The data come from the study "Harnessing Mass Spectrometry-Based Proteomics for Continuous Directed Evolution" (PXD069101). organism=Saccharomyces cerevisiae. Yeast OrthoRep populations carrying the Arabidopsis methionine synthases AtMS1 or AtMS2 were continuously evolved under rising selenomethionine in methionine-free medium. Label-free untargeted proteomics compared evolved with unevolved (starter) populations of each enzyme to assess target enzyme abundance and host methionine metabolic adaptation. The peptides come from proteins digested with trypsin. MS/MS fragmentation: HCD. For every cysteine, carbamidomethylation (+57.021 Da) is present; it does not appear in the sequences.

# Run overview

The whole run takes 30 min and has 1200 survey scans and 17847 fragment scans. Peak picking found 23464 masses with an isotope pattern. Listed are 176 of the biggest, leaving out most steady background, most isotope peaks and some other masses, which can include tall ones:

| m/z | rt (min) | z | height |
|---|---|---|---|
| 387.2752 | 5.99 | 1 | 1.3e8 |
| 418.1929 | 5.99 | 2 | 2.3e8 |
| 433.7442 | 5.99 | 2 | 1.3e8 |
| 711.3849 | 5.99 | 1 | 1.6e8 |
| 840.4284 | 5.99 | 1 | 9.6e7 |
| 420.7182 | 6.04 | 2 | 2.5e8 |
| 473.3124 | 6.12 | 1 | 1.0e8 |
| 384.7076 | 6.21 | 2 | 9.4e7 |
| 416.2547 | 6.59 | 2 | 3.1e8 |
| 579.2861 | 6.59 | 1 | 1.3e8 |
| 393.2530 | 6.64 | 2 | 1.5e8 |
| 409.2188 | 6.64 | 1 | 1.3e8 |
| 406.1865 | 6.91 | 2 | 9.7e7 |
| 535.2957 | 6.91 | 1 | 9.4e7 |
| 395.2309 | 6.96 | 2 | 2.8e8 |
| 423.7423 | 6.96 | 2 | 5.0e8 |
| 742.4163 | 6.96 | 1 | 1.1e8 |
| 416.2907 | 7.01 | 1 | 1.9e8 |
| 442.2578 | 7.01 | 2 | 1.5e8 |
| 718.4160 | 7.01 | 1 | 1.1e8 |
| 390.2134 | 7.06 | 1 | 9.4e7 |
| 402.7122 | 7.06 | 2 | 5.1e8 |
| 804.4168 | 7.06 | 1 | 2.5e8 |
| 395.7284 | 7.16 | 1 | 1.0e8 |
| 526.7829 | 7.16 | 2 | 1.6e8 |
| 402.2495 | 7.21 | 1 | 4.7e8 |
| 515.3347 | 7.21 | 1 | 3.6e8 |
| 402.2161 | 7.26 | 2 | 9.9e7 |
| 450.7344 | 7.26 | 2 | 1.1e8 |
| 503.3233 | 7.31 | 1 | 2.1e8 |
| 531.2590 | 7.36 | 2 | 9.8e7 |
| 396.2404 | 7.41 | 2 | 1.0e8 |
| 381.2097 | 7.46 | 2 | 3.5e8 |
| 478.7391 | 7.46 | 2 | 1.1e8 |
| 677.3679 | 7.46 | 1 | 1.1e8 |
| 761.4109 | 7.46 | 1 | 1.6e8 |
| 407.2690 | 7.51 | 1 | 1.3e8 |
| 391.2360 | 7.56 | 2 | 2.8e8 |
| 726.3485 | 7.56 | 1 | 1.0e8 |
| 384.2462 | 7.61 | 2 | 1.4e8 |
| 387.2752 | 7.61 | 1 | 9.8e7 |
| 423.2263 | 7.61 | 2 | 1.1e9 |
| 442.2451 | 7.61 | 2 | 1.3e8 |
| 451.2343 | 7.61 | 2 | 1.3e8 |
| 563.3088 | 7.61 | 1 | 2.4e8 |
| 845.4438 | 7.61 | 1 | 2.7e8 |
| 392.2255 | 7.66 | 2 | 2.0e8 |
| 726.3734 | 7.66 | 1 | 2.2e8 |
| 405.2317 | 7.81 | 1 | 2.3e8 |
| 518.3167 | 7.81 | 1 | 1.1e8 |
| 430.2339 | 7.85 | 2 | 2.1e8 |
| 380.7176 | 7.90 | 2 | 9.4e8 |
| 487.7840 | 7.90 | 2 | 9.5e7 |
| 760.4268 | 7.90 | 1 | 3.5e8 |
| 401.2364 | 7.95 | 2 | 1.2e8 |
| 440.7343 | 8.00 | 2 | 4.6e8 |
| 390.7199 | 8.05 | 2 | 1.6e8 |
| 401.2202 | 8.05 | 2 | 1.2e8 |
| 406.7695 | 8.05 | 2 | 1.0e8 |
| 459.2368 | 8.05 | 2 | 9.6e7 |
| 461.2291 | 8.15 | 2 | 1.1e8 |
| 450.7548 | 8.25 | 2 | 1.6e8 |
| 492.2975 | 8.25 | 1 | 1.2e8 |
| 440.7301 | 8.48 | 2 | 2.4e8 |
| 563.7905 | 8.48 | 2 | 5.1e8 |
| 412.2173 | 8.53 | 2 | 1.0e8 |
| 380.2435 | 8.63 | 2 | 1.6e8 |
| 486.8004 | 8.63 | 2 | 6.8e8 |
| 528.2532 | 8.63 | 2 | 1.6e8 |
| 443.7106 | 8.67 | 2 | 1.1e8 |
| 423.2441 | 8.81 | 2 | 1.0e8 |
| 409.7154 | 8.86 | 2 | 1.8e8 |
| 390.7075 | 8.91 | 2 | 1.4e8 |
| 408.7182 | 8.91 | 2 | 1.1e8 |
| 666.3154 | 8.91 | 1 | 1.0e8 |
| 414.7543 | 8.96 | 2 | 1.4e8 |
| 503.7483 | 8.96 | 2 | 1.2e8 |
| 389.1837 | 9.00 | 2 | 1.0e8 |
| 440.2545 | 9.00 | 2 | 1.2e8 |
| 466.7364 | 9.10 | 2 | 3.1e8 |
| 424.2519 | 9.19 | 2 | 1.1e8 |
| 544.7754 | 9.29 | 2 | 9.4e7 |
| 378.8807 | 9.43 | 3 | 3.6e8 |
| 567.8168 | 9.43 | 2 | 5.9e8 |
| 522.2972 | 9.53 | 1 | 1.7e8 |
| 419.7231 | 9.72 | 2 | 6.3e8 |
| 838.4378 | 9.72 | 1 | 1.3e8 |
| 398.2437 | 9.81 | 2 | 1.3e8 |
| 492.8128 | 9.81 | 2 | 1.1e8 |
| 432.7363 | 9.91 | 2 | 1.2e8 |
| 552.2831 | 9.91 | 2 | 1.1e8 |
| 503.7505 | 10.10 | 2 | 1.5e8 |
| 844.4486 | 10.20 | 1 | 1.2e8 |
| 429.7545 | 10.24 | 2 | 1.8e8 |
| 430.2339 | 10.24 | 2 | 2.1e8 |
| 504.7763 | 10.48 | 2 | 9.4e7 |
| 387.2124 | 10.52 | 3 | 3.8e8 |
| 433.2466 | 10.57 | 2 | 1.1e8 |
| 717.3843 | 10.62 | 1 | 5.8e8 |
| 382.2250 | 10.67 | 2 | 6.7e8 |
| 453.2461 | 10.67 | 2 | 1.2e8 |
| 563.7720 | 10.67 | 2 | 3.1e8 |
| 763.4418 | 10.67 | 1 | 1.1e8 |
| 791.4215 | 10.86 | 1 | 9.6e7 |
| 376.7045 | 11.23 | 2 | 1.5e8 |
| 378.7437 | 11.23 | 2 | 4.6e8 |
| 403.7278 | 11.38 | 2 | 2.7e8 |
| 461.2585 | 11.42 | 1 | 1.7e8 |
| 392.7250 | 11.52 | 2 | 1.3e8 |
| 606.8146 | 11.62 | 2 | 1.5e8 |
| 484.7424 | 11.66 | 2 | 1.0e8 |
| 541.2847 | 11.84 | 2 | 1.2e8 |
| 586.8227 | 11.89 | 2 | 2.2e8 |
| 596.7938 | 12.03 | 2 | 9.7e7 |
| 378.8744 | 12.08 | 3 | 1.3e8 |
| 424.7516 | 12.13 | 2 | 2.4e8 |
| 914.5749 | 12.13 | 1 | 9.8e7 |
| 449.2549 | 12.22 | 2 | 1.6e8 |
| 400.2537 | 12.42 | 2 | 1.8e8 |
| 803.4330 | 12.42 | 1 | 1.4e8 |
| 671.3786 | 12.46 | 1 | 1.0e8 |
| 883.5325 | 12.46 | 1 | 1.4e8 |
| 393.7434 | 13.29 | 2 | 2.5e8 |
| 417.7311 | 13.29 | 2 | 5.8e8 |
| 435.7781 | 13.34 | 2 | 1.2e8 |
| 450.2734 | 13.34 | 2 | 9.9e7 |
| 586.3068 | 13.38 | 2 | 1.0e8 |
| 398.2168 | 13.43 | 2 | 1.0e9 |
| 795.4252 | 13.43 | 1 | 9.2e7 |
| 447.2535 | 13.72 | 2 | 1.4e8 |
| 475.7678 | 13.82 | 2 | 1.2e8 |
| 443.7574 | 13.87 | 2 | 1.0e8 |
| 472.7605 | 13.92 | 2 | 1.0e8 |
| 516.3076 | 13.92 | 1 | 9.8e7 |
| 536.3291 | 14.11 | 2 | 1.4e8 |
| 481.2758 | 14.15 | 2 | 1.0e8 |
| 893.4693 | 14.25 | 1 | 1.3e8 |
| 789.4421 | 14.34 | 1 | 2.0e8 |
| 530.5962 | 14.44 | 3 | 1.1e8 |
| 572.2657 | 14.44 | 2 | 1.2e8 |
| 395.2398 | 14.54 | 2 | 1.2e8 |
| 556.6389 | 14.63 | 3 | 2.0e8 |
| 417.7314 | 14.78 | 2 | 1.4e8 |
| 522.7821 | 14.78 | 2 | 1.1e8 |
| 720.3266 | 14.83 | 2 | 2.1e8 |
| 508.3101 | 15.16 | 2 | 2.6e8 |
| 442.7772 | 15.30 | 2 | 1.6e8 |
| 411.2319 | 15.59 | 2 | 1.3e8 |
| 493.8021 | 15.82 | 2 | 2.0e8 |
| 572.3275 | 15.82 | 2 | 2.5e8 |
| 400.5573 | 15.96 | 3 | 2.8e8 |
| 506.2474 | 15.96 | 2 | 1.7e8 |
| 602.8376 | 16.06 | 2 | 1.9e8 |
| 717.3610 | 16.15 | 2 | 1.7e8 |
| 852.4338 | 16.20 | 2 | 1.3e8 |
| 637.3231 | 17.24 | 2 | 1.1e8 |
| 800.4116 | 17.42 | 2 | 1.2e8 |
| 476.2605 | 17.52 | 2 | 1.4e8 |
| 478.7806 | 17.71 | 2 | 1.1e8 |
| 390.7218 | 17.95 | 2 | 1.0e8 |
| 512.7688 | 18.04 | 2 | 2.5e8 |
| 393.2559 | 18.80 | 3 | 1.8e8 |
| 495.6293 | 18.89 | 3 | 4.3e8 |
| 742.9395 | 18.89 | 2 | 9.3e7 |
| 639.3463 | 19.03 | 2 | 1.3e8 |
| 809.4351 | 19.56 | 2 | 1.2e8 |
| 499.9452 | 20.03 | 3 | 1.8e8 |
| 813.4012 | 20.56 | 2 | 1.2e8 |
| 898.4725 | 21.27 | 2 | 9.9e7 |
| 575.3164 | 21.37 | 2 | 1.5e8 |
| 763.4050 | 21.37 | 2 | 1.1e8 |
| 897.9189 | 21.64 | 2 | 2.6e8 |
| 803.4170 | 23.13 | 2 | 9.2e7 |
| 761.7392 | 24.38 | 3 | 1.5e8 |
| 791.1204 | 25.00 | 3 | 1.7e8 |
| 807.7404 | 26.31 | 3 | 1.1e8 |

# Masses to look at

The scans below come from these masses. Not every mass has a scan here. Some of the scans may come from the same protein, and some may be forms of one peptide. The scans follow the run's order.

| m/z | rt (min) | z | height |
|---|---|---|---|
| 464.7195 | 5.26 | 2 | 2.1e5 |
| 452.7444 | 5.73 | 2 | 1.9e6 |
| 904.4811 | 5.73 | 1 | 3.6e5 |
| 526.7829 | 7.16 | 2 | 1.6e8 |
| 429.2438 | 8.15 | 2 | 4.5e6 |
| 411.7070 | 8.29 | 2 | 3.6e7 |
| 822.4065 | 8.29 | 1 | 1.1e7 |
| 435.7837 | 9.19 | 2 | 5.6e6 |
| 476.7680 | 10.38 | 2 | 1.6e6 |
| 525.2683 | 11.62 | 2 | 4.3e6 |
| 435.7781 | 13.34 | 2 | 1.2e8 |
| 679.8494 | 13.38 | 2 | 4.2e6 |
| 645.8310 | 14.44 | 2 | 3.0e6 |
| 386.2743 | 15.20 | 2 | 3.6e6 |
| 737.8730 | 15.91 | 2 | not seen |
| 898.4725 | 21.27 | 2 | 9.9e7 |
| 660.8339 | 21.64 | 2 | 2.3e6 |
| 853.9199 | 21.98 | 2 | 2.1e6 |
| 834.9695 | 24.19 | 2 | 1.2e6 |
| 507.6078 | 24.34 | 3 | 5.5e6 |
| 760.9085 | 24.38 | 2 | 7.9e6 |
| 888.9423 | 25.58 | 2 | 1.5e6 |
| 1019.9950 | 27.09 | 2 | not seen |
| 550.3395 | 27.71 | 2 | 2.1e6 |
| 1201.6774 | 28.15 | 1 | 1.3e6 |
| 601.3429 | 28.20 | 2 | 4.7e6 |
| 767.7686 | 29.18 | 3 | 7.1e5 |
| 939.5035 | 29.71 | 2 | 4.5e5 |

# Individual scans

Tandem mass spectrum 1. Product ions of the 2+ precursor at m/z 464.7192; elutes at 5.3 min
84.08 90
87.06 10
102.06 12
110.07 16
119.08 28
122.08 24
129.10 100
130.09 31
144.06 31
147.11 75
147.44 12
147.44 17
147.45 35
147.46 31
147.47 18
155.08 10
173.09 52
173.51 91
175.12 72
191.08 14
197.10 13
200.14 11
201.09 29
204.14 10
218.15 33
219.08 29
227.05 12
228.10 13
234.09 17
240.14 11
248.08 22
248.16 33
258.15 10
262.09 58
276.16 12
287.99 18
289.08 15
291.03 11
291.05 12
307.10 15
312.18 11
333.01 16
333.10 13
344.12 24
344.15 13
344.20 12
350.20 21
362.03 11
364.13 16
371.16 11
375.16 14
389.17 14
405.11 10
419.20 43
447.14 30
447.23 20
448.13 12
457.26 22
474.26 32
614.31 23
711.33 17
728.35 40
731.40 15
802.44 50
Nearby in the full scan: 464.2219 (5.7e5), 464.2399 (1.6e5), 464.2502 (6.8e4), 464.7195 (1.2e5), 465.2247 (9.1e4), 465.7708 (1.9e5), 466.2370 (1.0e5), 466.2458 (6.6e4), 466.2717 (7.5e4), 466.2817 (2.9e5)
Possible identities:
#1 AENSNTHR	high, 98%
Source protein: Aspartate--tRNA ligase, cytoplasmic (DPS1, P04802)
Interpreted peaks:
ion	m/z
imm N	87.06
imm E	102.06
imm H	110.07
a2	173.09
y1	175.12
b2	201.09
y2	312.18
y5	614.31
y6-NH3	711.33
y6	728.35

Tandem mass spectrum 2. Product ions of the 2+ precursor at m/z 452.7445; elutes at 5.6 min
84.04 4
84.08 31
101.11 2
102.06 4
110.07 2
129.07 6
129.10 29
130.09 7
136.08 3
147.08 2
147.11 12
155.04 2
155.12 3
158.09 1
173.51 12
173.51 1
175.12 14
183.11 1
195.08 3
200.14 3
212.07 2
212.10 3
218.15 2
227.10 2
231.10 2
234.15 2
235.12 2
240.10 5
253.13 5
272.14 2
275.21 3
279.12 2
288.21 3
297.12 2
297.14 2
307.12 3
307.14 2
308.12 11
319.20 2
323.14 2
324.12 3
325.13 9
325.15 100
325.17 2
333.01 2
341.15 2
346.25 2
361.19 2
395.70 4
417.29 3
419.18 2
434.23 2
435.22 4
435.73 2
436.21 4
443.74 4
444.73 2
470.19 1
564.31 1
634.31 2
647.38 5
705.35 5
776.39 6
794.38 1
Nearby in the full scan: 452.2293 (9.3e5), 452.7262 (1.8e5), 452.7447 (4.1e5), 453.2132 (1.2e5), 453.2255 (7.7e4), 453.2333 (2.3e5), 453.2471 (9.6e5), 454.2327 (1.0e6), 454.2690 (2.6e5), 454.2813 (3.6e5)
Possible identities:
#1 KAAAEDTAK	fairly high, 90%
Source protein: Aspartate--tRNA ligase, cytoplasmic (DPS1, P04802)
Interpreted peaks:
ion	m/z
imm E-H2O	84.04
imm K-NH3	84.08
a1	101.11
imm E	102.06
y1-H2O	129.10
y1-NH3	130.09
y1	147.11
b2-NH3	183.11
b2	200.14
y2	218.15
y3	319.20
y4	434.23
prec-H2O++	443.74
y6	634.31
y7	705.35
y8	776.39

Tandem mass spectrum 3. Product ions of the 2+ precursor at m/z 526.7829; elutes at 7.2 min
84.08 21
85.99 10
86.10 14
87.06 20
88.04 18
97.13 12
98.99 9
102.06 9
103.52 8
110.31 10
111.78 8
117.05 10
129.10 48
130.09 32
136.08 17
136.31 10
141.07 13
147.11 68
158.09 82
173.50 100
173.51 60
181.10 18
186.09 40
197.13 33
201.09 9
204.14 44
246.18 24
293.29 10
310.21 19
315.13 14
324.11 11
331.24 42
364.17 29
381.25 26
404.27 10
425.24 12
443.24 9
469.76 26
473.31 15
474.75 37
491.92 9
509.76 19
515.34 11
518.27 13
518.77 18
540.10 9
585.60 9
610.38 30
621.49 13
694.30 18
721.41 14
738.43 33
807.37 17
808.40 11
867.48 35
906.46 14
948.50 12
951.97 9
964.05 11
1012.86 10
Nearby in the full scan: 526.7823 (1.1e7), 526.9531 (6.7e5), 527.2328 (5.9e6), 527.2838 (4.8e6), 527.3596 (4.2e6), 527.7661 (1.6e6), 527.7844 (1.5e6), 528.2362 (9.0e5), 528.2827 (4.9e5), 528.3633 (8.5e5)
Possible identities:
#1 NAEQHNLVK	high, 99%
Source protein: Small ribosomal subunit protein uS10 (RPS20, P38701)
Interpreted peaks:
ion	m/z
imm K-NH3	84.08
imm L/I	86.10
a1	87.06
imm E	102.06
y1-H2O	129.10
y1-NH3	130.09
y1	147.11
a2	158.09
b2	186.09
y2	246.18
b3	315.13
y7-H2O++	425.24
y8++	469.76
y4	473.31
prec-NH3++	518.27
y5	610.38
b6	694.30
y6-NH3	721.41
y6	738.43
b7	807.37
y7	867.48
b8	906.46

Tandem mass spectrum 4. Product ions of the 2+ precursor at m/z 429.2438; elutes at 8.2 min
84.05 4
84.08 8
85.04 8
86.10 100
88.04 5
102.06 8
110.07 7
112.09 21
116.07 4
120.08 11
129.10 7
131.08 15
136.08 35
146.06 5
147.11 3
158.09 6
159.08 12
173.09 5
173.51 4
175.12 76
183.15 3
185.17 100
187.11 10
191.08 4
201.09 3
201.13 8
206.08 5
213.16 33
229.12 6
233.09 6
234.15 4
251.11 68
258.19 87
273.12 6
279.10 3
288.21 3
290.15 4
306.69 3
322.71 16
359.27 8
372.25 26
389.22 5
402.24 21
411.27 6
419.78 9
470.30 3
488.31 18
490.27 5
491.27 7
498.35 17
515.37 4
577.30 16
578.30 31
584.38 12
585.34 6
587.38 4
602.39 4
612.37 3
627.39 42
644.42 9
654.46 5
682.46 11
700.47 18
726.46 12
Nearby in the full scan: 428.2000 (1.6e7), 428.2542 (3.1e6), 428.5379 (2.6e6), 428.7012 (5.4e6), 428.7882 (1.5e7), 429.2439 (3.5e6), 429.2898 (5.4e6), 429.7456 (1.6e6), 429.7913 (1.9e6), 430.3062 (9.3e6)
Possible identities:
#1 SASPLPASK	low, 55%
Source protein: Acetolactate synthase catalytic subunit, mitochondrial (ILV2, P07342), if the peptide is right
Interpreted peaks:
ion	m/z
imm K-NH3	84.08
imm L/I	86.10
y1-H2O	129.10
a2	131.08
y1	147.11
b2	159.08
y2	234.15
y6++	306.69
y4	402.24
y6	612.37

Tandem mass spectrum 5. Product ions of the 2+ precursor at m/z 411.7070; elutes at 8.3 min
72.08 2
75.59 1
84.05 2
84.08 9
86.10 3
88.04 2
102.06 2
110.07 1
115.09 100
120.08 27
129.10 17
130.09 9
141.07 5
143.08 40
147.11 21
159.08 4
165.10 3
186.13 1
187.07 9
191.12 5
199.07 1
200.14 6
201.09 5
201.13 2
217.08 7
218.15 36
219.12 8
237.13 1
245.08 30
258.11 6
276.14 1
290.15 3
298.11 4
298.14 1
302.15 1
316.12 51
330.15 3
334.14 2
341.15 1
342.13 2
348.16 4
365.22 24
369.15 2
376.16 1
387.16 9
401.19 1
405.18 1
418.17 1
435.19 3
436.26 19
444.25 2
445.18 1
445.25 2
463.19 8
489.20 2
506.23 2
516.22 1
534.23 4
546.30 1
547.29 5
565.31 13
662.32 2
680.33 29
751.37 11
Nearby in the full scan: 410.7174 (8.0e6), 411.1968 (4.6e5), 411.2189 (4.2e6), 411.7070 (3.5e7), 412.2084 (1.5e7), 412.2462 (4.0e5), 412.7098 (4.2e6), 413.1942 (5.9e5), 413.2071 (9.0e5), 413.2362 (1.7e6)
Possible identities:
#1 AADEAFAK	high, 99%
Source protein: Ribosome-associated molecular chaperone SSB2 (SSB2, P40150) (or a close relative)
Interpreted peaks:
ion	m/z
imm E-H2O	84.05
imm K-NH3	84.08
imm D	88.04
imm E	102.06
a2	115.09
imm F	120.08
y1-H2O	129.10
y1-NH3	130.09
b2	143.08
y1	147.11
internal AD-CO	159.08
internal AD	187.07
internal AF-CO	191.12
y2-H2O	200.14
internal EA	201.09
y2-NH3	201.13
internal DE-CO	217.08
y2	218.15
internal AF	219.12
internal DE	245.08
b3	258.11
internal AFA	290.15
internal ADE-H2O	298.11
internal ADE	316.12
internal EAF-H2O	330.15
internal EAF	348.16
y3	365.22
b4-H2O	369.15
b4	387.16
y4	436.26
internal DEAF	463.19
y5-H2O	547.29
y5	565.31
y6-H2O	662.32
y6	680.33
y7	751.37

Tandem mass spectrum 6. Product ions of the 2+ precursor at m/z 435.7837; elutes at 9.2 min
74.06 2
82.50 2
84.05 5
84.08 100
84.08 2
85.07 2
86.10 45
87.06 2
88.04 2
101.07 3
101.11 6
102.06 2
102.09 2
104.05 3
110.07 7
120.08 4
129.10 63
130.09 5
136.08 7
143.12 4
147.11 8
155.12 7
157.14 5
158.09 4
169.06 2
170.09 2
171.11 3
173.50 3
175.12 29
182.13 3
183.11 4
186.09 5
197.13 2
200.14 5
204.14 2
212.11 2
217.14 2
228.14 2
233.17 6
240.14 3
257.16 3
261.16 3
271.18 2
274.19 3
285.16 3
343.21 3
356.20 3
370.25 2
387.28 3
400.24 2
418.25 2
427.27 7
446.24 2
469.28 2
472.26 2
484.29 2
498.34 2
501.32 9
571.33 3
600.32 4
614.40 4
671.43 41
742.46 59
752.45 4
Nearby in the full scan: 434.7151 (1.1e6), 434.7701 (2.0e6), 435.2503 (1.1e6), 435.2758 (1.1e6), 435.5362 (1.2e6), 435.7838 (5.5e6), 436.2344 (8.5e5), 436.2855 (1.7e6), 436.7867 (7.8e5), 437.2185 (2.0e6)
Possible identities:
#1 KAGLNIVR	high, 99%
Source protein: Pyruvate kinase 1 (CDC19, P00549)
Interpreted peaks:
ion	m/z
imm K-NH3	84.08
imm L/I	86.10
imm N	87.06
a1	101.11
internal GL-CO	143.12
y1-NH3	158.09
internal GL	171.11
y1	175.12
b2-H2O	182.13
b2-NH3	183.11
b2	200.14
internal LN	228.14
b3-NH3	240.14
b3	257.16
y2	274.19
internal GLN	285.16
internal AGLN	356.20
b4	370.25
y3	387.28
prec-NH3++	427.27
b5	484.29
y4	501.32
y5	614.40
y6	671.43
y7	742.46

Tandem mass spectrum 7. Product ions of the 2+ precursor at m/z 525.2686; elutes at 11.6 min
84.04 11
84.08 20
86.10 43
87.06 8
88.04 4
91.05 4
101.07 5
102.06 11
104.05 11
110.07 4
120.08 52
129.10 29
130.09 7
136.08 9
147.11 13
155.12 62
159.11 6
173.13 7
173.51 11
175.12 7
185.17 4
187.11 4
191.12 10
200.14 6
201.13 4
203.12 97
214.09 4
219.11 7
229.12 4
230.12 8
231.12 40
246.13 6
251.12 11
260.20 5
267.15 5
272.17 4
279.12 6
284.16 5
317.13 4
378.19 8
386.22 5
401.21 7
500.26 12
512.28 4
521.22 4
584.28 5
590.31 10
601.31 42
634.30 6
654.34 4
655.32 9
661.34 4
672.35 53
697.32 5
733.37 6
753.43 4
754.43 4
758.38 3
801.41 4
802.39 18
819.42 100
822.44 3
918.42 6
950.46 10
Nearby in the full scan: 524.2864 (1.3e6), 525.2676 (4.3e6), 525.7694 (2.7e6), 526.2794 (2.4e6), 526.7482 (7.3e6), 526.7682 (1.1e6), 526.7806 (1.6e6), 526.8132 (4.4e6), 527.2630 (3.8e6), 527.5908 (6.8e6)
Possible identities:
#1 VMFATNRPN	high, 99%
Source protein: 26S proteasome regulatory subunit 7 homolog (RPT1, P33299)
Interpreted peaks:
ion	m/z
imm N	87.06
imm M	104.05
imm F	120.08
internal FA-CO	191.12
a2	203.12
internal FA	219.11
y2	230.12
b2	231.12
internal MF-CO	251.12
internal MF	279.12
b3	378.19
y3	386.22
y7-H2O++	401.21
y4	500.26
y5-NH3	584.28
y5	601.31
y6-H2O	654.34
y6-NH3	655.32
y6	672.35
y7-H2O	801.41
y7-NH3	802.39
y7	819.42
y8	950.46

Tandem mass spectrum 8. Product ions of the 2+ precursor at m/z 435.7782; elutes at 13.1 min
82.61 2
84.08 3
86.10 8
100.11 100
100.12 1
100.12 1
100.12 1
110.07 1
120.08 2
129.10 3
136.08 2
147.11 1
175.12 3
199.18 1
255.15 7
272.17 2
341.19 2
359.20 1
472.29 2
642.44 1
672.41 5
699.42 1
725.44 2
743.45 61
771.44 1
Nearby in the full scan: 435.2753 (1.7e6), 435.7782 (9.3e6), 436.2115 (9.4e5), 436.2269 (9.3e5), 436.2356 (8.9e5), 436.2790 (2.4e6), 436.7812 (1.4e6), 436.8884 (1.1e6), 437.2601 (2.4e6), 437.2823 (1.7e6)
Possible identities:
#1 VSVLSPLR	very low, 35%
Source protein: Histone chaperone RTT106 (RTT106, P40161), if the peptide is right
Interpreted peaks:
ion	m/z
imm L/I	86.10
y1	175.12
y4	472.29

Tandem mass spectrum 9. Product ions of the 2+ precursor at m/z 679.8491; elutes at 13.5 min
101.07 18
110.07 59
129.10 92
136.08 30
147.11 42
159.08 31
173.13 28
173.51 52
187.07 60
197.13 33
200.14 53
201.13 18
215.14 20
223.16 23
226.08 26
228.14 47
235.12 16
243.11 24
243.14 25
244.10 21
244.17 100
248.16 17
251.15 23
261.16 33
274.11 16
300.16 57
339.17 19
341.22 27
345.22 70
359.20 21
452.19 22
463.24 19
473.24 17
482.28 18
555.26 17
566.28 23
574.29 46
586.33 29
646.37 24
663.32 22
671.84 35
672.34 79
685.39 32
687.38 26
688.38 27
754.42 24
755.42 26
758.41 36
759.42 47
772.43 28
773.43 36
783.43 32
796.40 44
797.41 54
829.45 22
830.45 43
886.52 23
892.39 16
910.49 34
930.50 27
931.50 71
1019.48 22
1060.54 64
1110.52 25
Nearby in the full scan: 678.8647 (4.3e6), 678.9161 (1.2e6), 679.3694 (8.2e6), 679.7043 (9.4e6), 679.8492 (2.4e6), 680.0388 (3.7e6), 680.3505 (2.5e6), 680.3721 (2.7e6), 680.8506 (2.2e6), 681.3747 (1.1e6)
Possible identities:
#1 DAIETAAISQDPK	high, 99%
Source protein: Clathrin heavy chain (CHC1, P22137)
Interpreted peaks:
ion	m/z
imm Q	101.07
y1-H2O	129.10
y1	147.11
a2	159.08
b2	187.07
y2	244.17
b3	300.16
y3	359.20
y5	574.29
y7	758.41
y8	829.45
y9	930.50

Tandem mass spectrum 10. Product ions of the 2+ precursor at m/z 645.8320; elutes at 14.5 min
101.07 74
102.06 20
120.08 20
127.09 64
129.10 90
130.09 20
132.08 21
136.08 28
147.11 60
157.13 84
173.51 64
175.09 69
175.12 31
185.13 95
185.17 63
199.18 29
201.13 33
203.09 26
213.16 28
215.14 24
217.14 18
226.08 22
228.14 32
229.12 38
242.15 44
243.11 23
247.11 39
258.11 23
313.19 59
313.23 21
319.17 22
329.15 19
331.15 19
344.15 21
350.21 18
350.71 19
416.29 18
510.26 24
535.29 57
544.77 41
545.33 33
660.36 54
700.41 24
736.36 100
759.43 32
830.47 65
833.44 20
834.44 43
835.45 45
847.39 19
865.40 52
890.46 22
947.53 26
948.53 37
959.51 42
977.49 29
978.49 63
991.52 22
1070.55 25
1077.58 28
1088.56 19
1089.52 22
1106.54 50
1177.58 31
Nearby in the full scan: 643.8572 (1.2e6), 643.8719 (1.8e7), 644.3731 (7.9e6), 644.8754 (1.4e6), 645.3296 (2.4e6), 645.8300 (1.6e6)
Possible identities:
#1 LAESDDLEAVTK	fairly high, 90%
Source protein: Vacuolar protein sorting-associated protein 45 (VPS45, P38932)
Interpreted peaks:
ion	m/z
imm E	102.06
y1-H2O	129.10
y1-NH3	130.09
y1	147.11
a2	157.13
b2	185.13
y10-H2O++	544.77
y8	890.46
y9	977.49
y10-NH3	1089.52
y10	1106.54
y11	1177.58

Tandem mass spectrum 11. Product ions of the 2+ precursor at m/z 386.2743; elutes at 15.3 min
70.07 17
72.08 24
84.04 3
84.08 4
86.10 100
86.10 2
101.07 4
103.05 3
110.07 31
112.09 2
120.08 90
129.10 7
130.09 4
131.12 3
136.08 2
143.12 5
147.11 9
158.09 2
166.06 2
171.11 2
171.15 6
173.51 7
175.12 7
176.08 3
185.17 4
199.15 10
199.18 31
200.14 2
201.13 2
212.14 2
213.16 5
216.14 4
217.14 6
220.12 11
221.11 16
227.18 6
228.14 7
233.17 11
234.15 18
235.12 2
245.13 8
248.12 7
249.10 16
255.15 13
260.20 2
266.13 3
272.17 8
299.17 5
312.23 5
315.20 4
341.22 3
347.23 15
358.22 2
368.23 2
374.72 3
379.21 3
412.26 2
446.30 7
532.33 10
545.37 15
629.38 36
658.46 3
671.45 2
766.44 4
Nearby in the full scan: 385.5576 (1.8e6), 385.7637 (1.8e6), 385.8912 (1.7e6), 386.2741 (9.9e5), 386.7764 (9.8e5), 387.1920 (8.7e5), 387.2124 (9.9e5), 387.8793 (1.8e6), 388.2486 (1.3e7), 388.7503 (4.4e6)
Possible identities:
#1 LIVVLSK	high, 99%
Source protein: E3 ubiquitin-protein ligase RSP5 (RSP5, P39940)
Interpreted peaks:
ion	m/z
imm V	72.08
imm K-NH3	84.08
imm L/I	86.10
y1-H2O	129.10
y1-NH3	130.09
y1	147.11
a2	199.18
y2-H2O	216.14
b2	227.18
y2	234.15
internal IVV	312.23
y3	347.23
y4	446.30
y5	545.37
y6	658.46

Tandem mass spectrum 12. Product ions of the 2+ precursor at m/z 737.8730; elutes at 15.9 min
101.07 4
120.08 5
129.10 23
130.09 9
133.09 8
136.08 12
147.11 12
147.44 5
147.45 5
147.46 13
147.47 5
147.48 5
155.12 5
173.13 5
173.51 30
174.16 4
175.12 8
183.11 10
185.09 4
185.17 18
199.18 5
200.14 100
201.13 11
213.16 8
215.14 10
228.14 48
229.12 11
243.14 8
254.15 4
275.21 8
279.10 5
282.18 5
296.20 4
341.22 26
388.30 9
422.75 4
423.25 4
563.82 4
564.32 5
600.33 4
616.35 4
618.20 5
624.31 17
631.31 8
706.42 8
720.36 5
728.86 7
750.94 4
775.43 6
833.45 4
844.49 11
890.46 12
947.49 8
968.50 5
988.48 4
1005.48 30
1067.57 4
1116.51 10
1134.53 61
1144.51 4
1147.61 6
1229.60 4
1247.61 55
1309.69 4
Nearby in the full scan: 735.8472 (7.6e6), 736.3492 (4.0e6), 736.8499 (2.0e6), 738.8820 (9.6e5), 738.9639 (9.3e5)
Possible identities:
#1 NLLEDDEEELKK	high, 99%
Source protein: Proteasome-interacting protein CIC1 (CIC1, P38779)
Interpreted peaks:
ion	m/z
y1-H2O	129.10
y1-NH3	130.09
y1	147.11
a2	200.14
internal LE-CO	215.14
b2	228.14
internal LE	243.14
y2	275.21
b3	341.22
y3	388.30
y10++	624.31
prec-H2O++	728.86
y6	775.43
y7	890.46
y8	1005.48
y9-H2O	1116.51
y9	1134.53
y10-H2O	1229.60
y10	1247.61

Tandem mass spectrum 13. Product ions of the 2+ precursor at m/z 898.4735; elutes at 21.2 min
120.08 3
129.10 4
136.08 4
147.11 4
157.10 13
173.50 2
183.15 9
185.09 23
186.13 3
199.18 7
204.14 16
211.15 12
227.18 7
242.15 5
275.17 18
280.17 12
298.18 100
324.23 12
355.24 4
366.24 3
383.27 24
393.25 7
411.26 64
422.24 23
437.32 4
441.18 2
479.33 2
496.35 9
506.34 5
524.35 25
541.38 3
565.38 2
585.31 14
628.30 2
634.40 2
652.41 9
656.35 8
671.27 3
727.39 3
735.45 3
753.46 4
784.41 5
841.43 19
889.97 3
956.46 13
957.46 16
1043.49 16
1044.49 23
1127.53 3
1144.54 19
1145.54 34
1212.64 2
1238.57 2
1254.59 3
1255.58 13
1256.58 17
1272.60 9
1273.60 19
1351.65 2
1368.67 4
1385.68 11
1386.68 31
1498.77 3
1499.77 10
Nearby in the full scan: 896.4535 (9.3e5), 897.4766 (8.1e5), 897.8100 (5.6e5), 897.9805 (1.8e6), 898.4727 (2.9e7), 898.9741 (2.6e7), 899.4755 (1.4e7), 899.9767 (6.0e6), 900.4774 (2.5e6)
Possible identities: not identified

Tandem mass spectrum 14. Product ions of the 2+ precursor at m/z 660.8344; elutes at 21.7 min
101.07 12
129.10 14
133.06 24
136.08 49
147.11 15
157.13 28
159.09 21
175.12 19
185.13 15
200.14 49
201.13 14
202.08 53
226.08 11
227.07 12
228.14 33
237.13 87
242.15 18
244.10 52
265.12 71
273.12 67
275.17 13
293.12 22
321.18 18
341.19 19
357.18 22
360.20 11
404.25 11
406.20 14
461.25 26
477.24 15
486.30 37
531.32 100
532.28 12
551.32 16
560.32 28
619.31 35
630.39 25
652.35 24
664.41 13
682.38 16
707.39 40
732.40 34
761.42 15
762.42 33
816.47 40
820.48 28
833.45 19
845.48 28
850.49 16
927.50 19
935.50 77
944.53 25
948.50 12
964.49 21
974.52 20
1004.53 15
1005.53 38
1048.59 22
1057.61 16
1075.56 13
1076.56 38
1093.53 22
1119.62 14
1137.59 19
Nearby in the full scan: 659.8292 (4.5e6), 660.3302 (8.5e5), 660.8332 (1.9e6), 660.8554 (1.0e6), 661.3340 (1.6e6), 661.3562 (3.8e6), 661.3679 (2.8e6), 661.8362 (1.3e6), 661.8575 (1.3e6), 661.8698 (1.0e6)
Possible identities:
#1 NLEMAFEPEIK	fairly high, 90%
Source protein: Dolichyl-diphosphooligosaccharide--protein glycosyltransferase subunit SWP1 (SWP1, Q02795)
Interpreted peaks:
ion	m/z
y1-H2O	129.10
y1	147.11
a2	200.14
b2	228.14
b3	357.18
y4	486.30
y6	762.42
y7	833.45
y8	964.49
y9	1093.53

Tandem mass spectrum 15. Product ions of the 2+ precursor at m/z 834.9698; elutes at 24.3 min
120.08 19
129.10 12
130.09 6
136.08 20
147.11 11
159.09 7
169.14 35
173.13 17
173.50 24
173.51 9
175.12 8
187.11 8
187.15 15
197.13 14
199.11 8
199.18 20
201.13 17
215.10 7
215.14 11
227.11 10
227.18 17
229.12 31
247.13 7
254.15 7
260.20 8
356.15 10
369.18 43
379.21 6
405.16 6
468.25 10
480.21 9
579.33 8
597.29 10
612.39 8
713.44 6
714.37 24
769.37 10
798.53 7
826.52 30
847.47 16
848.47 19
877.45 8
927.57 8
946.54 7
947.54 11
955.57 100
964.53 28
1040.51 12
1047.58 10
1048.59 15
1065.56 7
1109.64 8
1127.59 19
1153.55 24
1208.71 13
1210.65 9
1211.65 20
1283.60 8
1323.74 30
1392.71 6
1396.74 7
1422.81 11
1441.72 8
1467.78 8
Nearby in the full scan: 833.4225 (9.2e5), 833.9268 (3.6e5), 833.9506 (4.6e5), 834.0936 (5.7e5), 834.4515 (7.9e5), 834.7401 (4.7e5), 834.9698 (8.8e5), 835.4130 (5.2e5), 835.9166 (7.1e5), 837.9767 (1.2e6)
Possible identities:
#1 RITQITIEPGVDVEV	high, 99%
Source protein: Small ribosomal subunit protein uS10 (RPS20, P38701)
Interpreted peaks:
ion	m/z
y2-H2O	229.12
y2	247.13
internal PGV	254.15
internal PGVD	369.18
internal PGVDV	468.25
internal PGVDVE	597.29
b5	612.39
b6	713.44
y7	714.37
a7	798.53
b7	826.52
a8	927.57
b8	955.57
b10	1109.64
b11	1208.71
b12	1323.74
b13	1422.81

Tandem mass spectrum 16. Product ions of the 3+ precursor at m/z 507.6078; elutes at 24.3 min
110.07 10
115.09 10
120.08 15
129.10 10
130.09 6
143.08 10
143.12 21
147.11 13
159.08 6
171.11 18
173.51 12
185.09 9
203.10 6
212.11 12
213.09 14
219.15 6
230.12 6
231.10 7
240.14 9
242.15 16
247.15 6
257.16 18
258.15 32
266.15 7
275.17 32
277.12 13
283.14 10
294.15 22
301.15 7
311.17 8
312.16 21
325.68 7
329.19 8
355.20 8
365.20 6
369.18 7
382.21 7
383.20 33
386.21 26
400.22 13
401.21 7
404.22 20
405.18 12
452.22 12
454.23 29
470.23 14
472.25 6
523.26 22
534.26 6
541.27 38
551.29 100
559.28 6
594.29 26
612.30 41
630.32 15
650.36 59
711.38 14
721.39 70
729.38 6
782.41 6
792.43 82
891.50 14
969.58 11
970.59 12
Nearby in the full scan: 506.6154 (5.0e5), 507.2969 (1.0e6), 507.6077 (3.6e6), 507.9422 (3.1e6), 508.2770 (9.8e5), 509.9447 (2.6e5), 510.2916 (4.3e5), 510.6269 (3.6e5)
Possible identities:
#1 ETVAASAVAAVFEQK	high, 99%
Source protein: Pyruvate kinase 1 (CDC19, P00549)
Interpreted peaks:
ion	m/z
internal AA-CO	115.09
imm F	120.08
y1-H2O	129.10
y1-NH3	130.09
internal AA	143.08
internal VA-CO	143.12
y1	147.11
internal AS	159.08
internal VA	171.11
a2	203.10
internal AAS-H2O	212.11
b2-H2O	213.09
internal VF-CO	219.15
internal AAS	230.12
b2	231.10
internal VAA	242.15
internal VF	247.15
y2-H2O	257.16
y2-NH3	258.15
y2	275.17
internal FE	277.12
internal AASA	301.15
b3-H2O	312.16
y5++	325.68
internal VAAS	329.19
b4-H2O	383.20
y3-H2O	386.21
b4	401.21
y3	404.22
internal FEQ	405.18
b5-H2O	454.23
b5	472.25
y4-NH3	534.26
b6-H2O	541.27
y4	551.29
b6	559.28
b7-H2O	612.30
b7	630.32
y5	650.36
b8-H2O	711.38
y6	721.39
b8	729.38
b9-H2O	782.41
y7	792.43
y8	891.50

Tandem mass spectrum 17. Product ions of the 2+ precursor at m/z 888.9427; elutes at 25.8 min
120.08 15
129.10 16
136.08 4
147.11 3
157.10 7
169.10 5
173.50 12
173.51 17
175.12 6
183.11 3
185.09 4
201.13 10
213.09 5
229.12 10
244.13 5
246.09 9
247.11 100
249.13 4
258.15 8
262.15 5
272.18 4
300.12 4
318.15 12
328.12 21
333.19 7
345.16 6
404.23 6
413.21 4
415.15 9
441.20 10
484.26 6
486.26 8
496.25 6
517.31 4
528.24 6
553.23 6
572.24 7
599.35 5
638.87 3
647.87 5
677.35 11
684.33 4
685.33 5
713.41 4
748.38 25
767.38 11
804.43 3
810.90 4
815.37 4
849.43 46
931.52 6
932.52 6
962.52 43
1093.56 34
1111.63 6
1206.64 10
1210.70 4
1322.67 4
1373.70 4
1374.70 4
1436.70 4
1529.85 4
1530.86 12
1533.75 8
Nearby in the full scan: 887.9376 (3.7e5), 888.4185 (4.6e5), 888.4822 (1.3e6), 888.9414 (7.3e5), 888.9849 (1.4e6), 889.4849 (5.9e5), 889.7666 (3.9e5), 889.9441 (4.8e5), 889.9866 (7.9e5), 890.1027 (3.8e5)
Possible identities:
#1 GVSPDDLMLTACLAASR	high, 99%
Source protein: Plasma membrane ATPase 1 (PMA1, P05030) (or a close relative)
Interpreted peaks:
ion	m/z
a2	129.10
b2	157.10
y1	175.12
internal SP	185.09
internal DL-CO	201.13
internal PD	213.09
internal DL	229.12
b3	244.13
y2	262.15
internal SPD	300.12
internal PDD	328.12
y3	333.19
internal ACL	345.16
y4	404.23
internal SPDD	415.15
internal PDDL	441.20
y5	517.31
b6-H2O	553.23
internal PDDLM	572.24
y6	677.35
b7	684.33
internal PDDLML	685.33
y7	748.38
y14++	767.38
y15++	810.90
b8	815.37
y8	849.43
y9	962.52
y10	1093.56
y11	1206.64
y13	1436.70
y14	1533.75

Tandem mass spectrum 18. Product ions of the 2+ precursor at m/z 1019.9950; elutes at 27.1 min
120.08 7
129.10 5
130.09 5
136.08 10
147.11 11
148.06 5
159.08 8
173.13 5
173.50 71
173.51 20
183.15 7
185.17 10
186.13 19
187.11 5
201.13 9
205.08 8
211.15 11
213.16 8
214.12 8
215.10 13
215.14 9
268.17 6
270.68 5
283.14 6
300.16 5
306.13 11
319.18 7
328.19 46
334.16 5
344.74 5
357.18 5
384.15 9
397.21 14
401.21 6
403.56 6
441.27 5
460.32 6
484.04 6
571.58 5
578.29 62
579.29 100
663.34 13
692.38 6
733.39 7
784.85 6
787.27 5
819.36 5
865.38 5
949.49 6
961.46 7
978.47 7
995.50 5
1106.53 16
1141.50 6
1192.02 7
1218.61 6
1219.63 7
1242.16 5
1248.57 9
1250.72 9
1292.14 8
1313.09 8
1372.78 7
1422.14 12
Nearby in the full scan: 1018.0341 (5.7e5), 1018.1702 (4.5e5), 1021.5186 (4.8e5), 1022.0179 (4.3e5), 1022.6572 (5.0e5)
Possible identities:
#1 IVTEDCFLQIDQSAITGE	fairly high, 90%
Source protein: Plasma membrane ATPase 1 (PMA1, P05030) (or a close relative)
Interpreted peaks:
ion	m/z
imm F	120.08
y1	148.06
a2	185.17
y2	205.08
b2	213.16
y3	306.13
y4-H2O	401.21
b7	865.38
b8	978.47
b9	1106.53
b10	1219.63

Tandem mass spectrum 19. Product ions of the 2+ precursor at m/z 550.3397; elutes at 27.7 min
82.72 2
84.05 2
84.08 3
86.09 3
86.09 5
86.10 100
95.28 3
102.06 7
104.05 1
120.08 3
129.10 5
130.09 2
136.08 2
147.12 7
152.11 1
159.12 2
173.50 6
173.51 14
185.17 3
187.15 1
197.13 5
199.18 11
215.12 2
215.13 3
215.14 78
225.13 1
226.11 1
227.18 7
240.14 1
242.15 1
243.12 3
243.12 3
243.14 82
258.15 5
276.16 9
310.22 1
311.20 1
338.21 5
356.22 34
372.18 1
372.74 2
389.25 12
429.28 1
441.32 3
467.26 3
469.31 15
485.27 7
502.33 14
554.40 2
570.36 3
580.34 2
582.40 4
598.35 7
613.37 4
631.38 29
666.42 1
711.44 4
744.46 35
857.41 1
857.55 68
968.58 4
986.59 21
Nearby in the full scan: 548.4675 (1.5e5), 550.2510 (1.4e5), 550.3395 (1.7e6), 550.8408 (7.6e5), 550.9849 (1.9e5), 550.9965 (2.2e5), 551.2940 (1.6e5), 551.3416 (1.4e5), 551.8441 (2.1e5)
Possible identities:
#1 LELIELLEK	high, 99%
Source protein: Clathrin heavy chain (CHC1, P22137)
Interpreted peaks:
ion	m/z
imm E-H2O	84.05
imm K-NH3	84.08
imm L/I	86.10
imm E	102.06
y1-H2O	129.10
y1-NH3	130.09
y1	147.12
internal LI-CO	199.18
a2	215.14
b2-H2O	225.13
internal LI	227.18
b2	243.14
y2-H2O	258.15
y2	276.16
b3-H2O	338.21
b3	356.22
y6++	372.74
y3	389.25
y7++	429.28
a4	441.32
b4	469.31
internal ELIE	485.27
y4	502.33
a5	570.36
b5-H2O	580.34
b5	598.35
y5-H2O	613.37
y5	631.38
b6	711.44
y6	744.46
y7	857.55
y8-H2O	968.58
y8	986.59

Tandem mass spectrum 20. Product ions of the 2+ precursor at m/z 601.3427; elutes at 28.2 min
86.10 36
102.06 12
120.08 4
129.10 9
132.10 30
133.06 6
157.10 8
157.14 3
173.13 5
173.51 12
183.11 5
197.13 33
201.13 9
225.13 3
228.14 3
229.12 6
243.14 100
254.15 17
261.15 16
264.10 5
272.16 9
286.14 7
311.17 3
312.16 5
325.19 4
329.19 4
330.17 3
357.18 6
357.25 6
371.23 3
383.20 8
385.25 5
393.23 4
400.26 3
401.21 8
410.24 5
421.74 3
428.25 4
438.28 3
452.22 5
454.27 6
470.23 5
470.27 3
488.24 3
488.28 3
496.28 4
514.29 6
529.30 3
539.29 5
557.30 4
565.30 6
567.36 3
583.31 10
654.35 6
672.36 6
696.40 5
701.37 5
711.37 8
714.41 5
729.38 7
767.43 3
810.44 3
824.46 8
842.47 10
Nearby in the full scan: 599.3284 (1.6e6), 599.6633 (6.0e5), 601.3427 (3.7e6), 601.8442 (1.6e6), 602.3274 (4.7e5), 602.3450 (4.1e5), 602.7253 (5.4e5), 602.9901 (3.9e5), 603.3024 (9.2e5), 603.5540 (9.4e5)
Possible identities:
#1 LSAIESLAGVEI	high, 99%
Source protein: Plasma membrane ATPase 1 (PMA1, P05030) (or a close relative)
Interpreted peaks:
ion	m/z
imm L/I	86.10
imm E	102.06
internal GV-CO	129.10
y1	132.10
internal GV	157.10
a2	173.13
b2-H2O	183.11
b2	201.13
internal AGV	228.14
internal VE	229.12
y2-H2O	243.14
b3-H2O	254.15
y2	261.15
b3	272.16
internal GVE	286.14
internal IES-H2O	312.16
internal SLAG	329.19
internal IES	330.17
internal AGVE	357.18
a4	357.25
b4	385.25
internal SAIE	401.21
y5-H2O	470.27
y5	488.28
b5-H2O	496.28
b5	514.29
b6-H2O	583.31
b7-H2O	696.40
b7	714.41
b8-H2O	767.43
b9-H2O	824.46
b9	842.47

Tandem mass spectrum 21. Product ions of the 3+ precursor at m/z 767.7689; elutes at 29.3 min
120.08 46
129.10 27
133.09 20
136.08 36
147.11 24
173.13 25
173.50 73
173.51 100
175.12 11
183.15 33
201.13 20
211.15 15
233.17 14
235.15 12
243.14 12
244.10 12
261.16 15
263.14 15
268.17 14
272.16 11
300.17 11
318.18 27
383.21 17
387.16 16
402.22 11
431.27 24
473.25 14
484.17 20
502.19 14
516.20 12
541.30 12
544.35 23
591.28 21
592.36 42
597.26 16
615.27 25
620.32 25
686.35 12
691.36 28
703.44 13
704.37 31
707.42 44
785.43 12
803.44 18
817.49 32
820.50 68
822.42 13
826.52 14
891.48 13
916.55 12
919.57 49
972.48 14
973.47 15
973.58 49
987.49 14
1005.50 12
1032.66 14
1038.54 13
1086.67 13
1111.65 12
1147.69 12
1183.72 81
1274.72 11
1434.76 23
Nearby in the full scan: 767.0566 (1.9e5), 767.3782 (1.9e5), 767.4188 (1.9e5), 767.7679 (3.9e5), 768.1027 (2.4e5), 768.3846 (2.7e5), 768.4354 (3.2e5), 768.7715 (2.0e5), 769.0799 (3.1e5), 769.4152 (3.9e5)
Possible identities:
#1 VYGGDVLVDSLPIGVNTTQILK	high, 99%
Source protein: Trehalose-phosphatase (TPS2, P31688)
Interpreted peaks:
ion	m/z
y1-H2O	129.10
imm Y	136.08
y1	147.11
a2	235.15
b2	263.14
internal PIG	268.17
b6	591.28
y11++	592.36
y6	703.44
b7	704.37
b8-H2O	785.43
b8	803.44
y7	817.49
y8	916.55
y9	973.58
b10-H2O	987.49
b10	1005.50
y10	1086.67
y11	1183.72

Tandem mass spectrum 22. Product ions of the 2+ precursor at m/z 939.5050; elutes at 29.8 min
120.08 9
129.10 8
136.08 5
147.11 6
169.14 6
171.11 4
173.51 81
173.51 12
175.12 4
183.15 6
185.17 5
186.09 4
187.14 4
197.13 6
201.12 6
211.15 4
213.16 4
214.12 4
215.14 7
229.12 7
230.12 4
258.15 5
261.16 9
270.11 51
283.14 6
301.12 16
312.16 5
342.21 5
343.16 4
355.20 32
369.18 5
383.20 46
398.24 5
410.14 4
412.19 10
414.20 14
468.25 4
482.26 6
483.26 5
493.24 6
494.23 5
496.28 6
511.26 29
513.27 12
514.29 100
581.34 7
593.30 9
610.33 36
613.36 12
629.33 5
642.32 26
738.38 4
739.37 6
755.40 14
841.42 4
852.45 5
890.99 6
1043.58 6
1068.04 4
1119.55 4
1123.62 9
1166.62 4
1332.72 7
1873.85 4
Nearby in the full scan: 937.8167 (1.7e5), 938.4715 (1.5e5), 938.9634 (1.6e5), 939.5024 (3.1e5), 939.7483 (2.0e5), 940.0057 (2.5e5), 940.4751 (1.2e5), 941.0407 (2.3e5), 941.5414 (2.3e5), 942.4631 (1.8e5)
Possible identities:
#1 DGQLVEIPANEVVPGDIL	fairly high, 90%
Source protein: Plasma membrane ATPase 1 (PMA1, P05030)
Interpreted peaks:
ion	m/z
internal PGD	270.11
internal PAN	283.14
b3	301.12
y3-H2O	342.21
internal NEV	343.16
internal VPGD	369.18
internal PGDI	383.20
internal GQLV	398.24
internal PANE	412.19
b4	414.20
y5-H2O	496.28
internal PANEV	511.26
b5	513.27
y5	514.29
internal PANEVV	610.33
y6	613.36
b6	642.32
b7	755.40
b8	852.45
y11	1123.62

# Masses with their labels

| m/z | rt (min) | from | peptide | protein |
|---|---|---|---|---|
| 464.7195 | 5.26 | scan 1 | AENSNTHR | DPS1 |
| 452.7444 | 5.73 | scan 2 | KAAAEDTAK | DPS1 |
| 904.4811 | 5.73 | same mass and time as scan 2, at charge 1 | KAAAEDTAK | DPS1 |
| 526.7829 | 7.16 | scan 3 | NAEQHNLVK | RPS20 |
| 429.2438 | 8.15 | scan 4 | SASPLPASK (uncertain) | ILV2, if the peptide is right |
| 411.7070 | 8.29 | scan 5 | AADEAFAK | SSB2 (or a close relative) |
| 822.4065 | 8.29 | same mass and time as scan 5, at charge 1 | AADEAFAK | SSB2 (or a close relative) |
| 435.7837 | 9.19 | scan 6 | KAGLNIVR | CDC19 |
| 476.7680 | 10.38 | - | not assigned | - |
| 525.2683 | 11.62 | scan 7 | VMFATNRPN | RPT1 |
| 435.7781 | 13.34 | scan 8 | VSVLSPLR (only a guess) | RTT106, if the peptide is right |
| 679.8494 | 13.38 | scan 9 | DAIETAAISQDPK | CHC1 |
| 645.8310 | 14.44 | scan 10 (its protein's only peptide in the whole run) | LAESDDLEAVTK | VPS45 (rests on one peptide) |
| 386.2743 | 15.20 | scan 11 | LIVVLSK | RSP5 |
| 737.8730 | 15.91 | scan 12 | NLLEDDEEELKK | CIC1 |
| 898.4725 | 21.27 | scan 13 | not assigned | - |
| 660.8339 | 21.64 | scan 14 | NLEMAFEPEIK | SWP1 |
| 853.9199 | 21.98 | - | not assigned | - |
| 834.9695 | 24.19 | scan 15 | RITQITIEPGVDVEV | RPS20 |
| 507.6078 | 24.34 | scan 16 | ETVAASAVAAVFEQK | CDC19 |
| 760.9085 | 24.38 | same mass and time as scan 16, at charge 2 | ETVAASAVAAVFEQK | CDC19 |
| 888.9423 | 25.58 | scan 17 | GVSPDDLMLTACLAASR | PMA1 (or a close relative) |
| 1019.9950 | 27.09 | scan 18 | IVTEDCFLQIDQSAITGE | PMA1 (or a close relative) |
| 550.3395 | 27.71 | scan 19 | LELIELLEK | CHC1 |
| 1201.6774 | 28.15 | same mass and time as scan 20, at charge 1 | LSAIESLAGVEI | PMA1 (or a close relative) |
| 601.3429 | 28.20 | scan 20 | LSAIESLAGVEI | PMA1 (or a close relative) |
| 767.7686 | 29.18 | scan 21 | VYGGDVLVDSLPIGVNTTQILK | TPS2 |
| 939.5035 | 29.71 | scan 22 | DGQLVEIPANEVVPGDIL | PMA1 |

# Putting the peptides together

- Scans 1 and 2: 2 peptides of Aspartate--tRNA ligase, cytoplasmic (DPS1, P04802). These scans cover residues 64-72 and 326-333 of its 557 residues.
- Scans 3 and 15: 2 peptides of Small ribosomal subunit protein uS10 (RPS20, P38701). These scans cover residues 44-52 and 102-116 of its 121 residues.
- Scans 6 and 16: 2 peptides of Pyruvate kinase 1 (CDC19, P00549). These scans cover residues 42-49 and 380-394 of its 500 residues.
- Scans 9 and 19: 2 peptides of Clathrin heavy chain (CHC1, P22137). These scans cover residues 1008-1016 and 1542-1554 of its 1653 residues.
- Scans 17, 18, 20 and 22: 4 peptides of Plasma membrane ATPase 1 (PMA1, P05030). These scans cover residues 185-202, 216-233, 363-374 and 398-414 of its 918 residues. 3 of the peptides could also come from a close relative.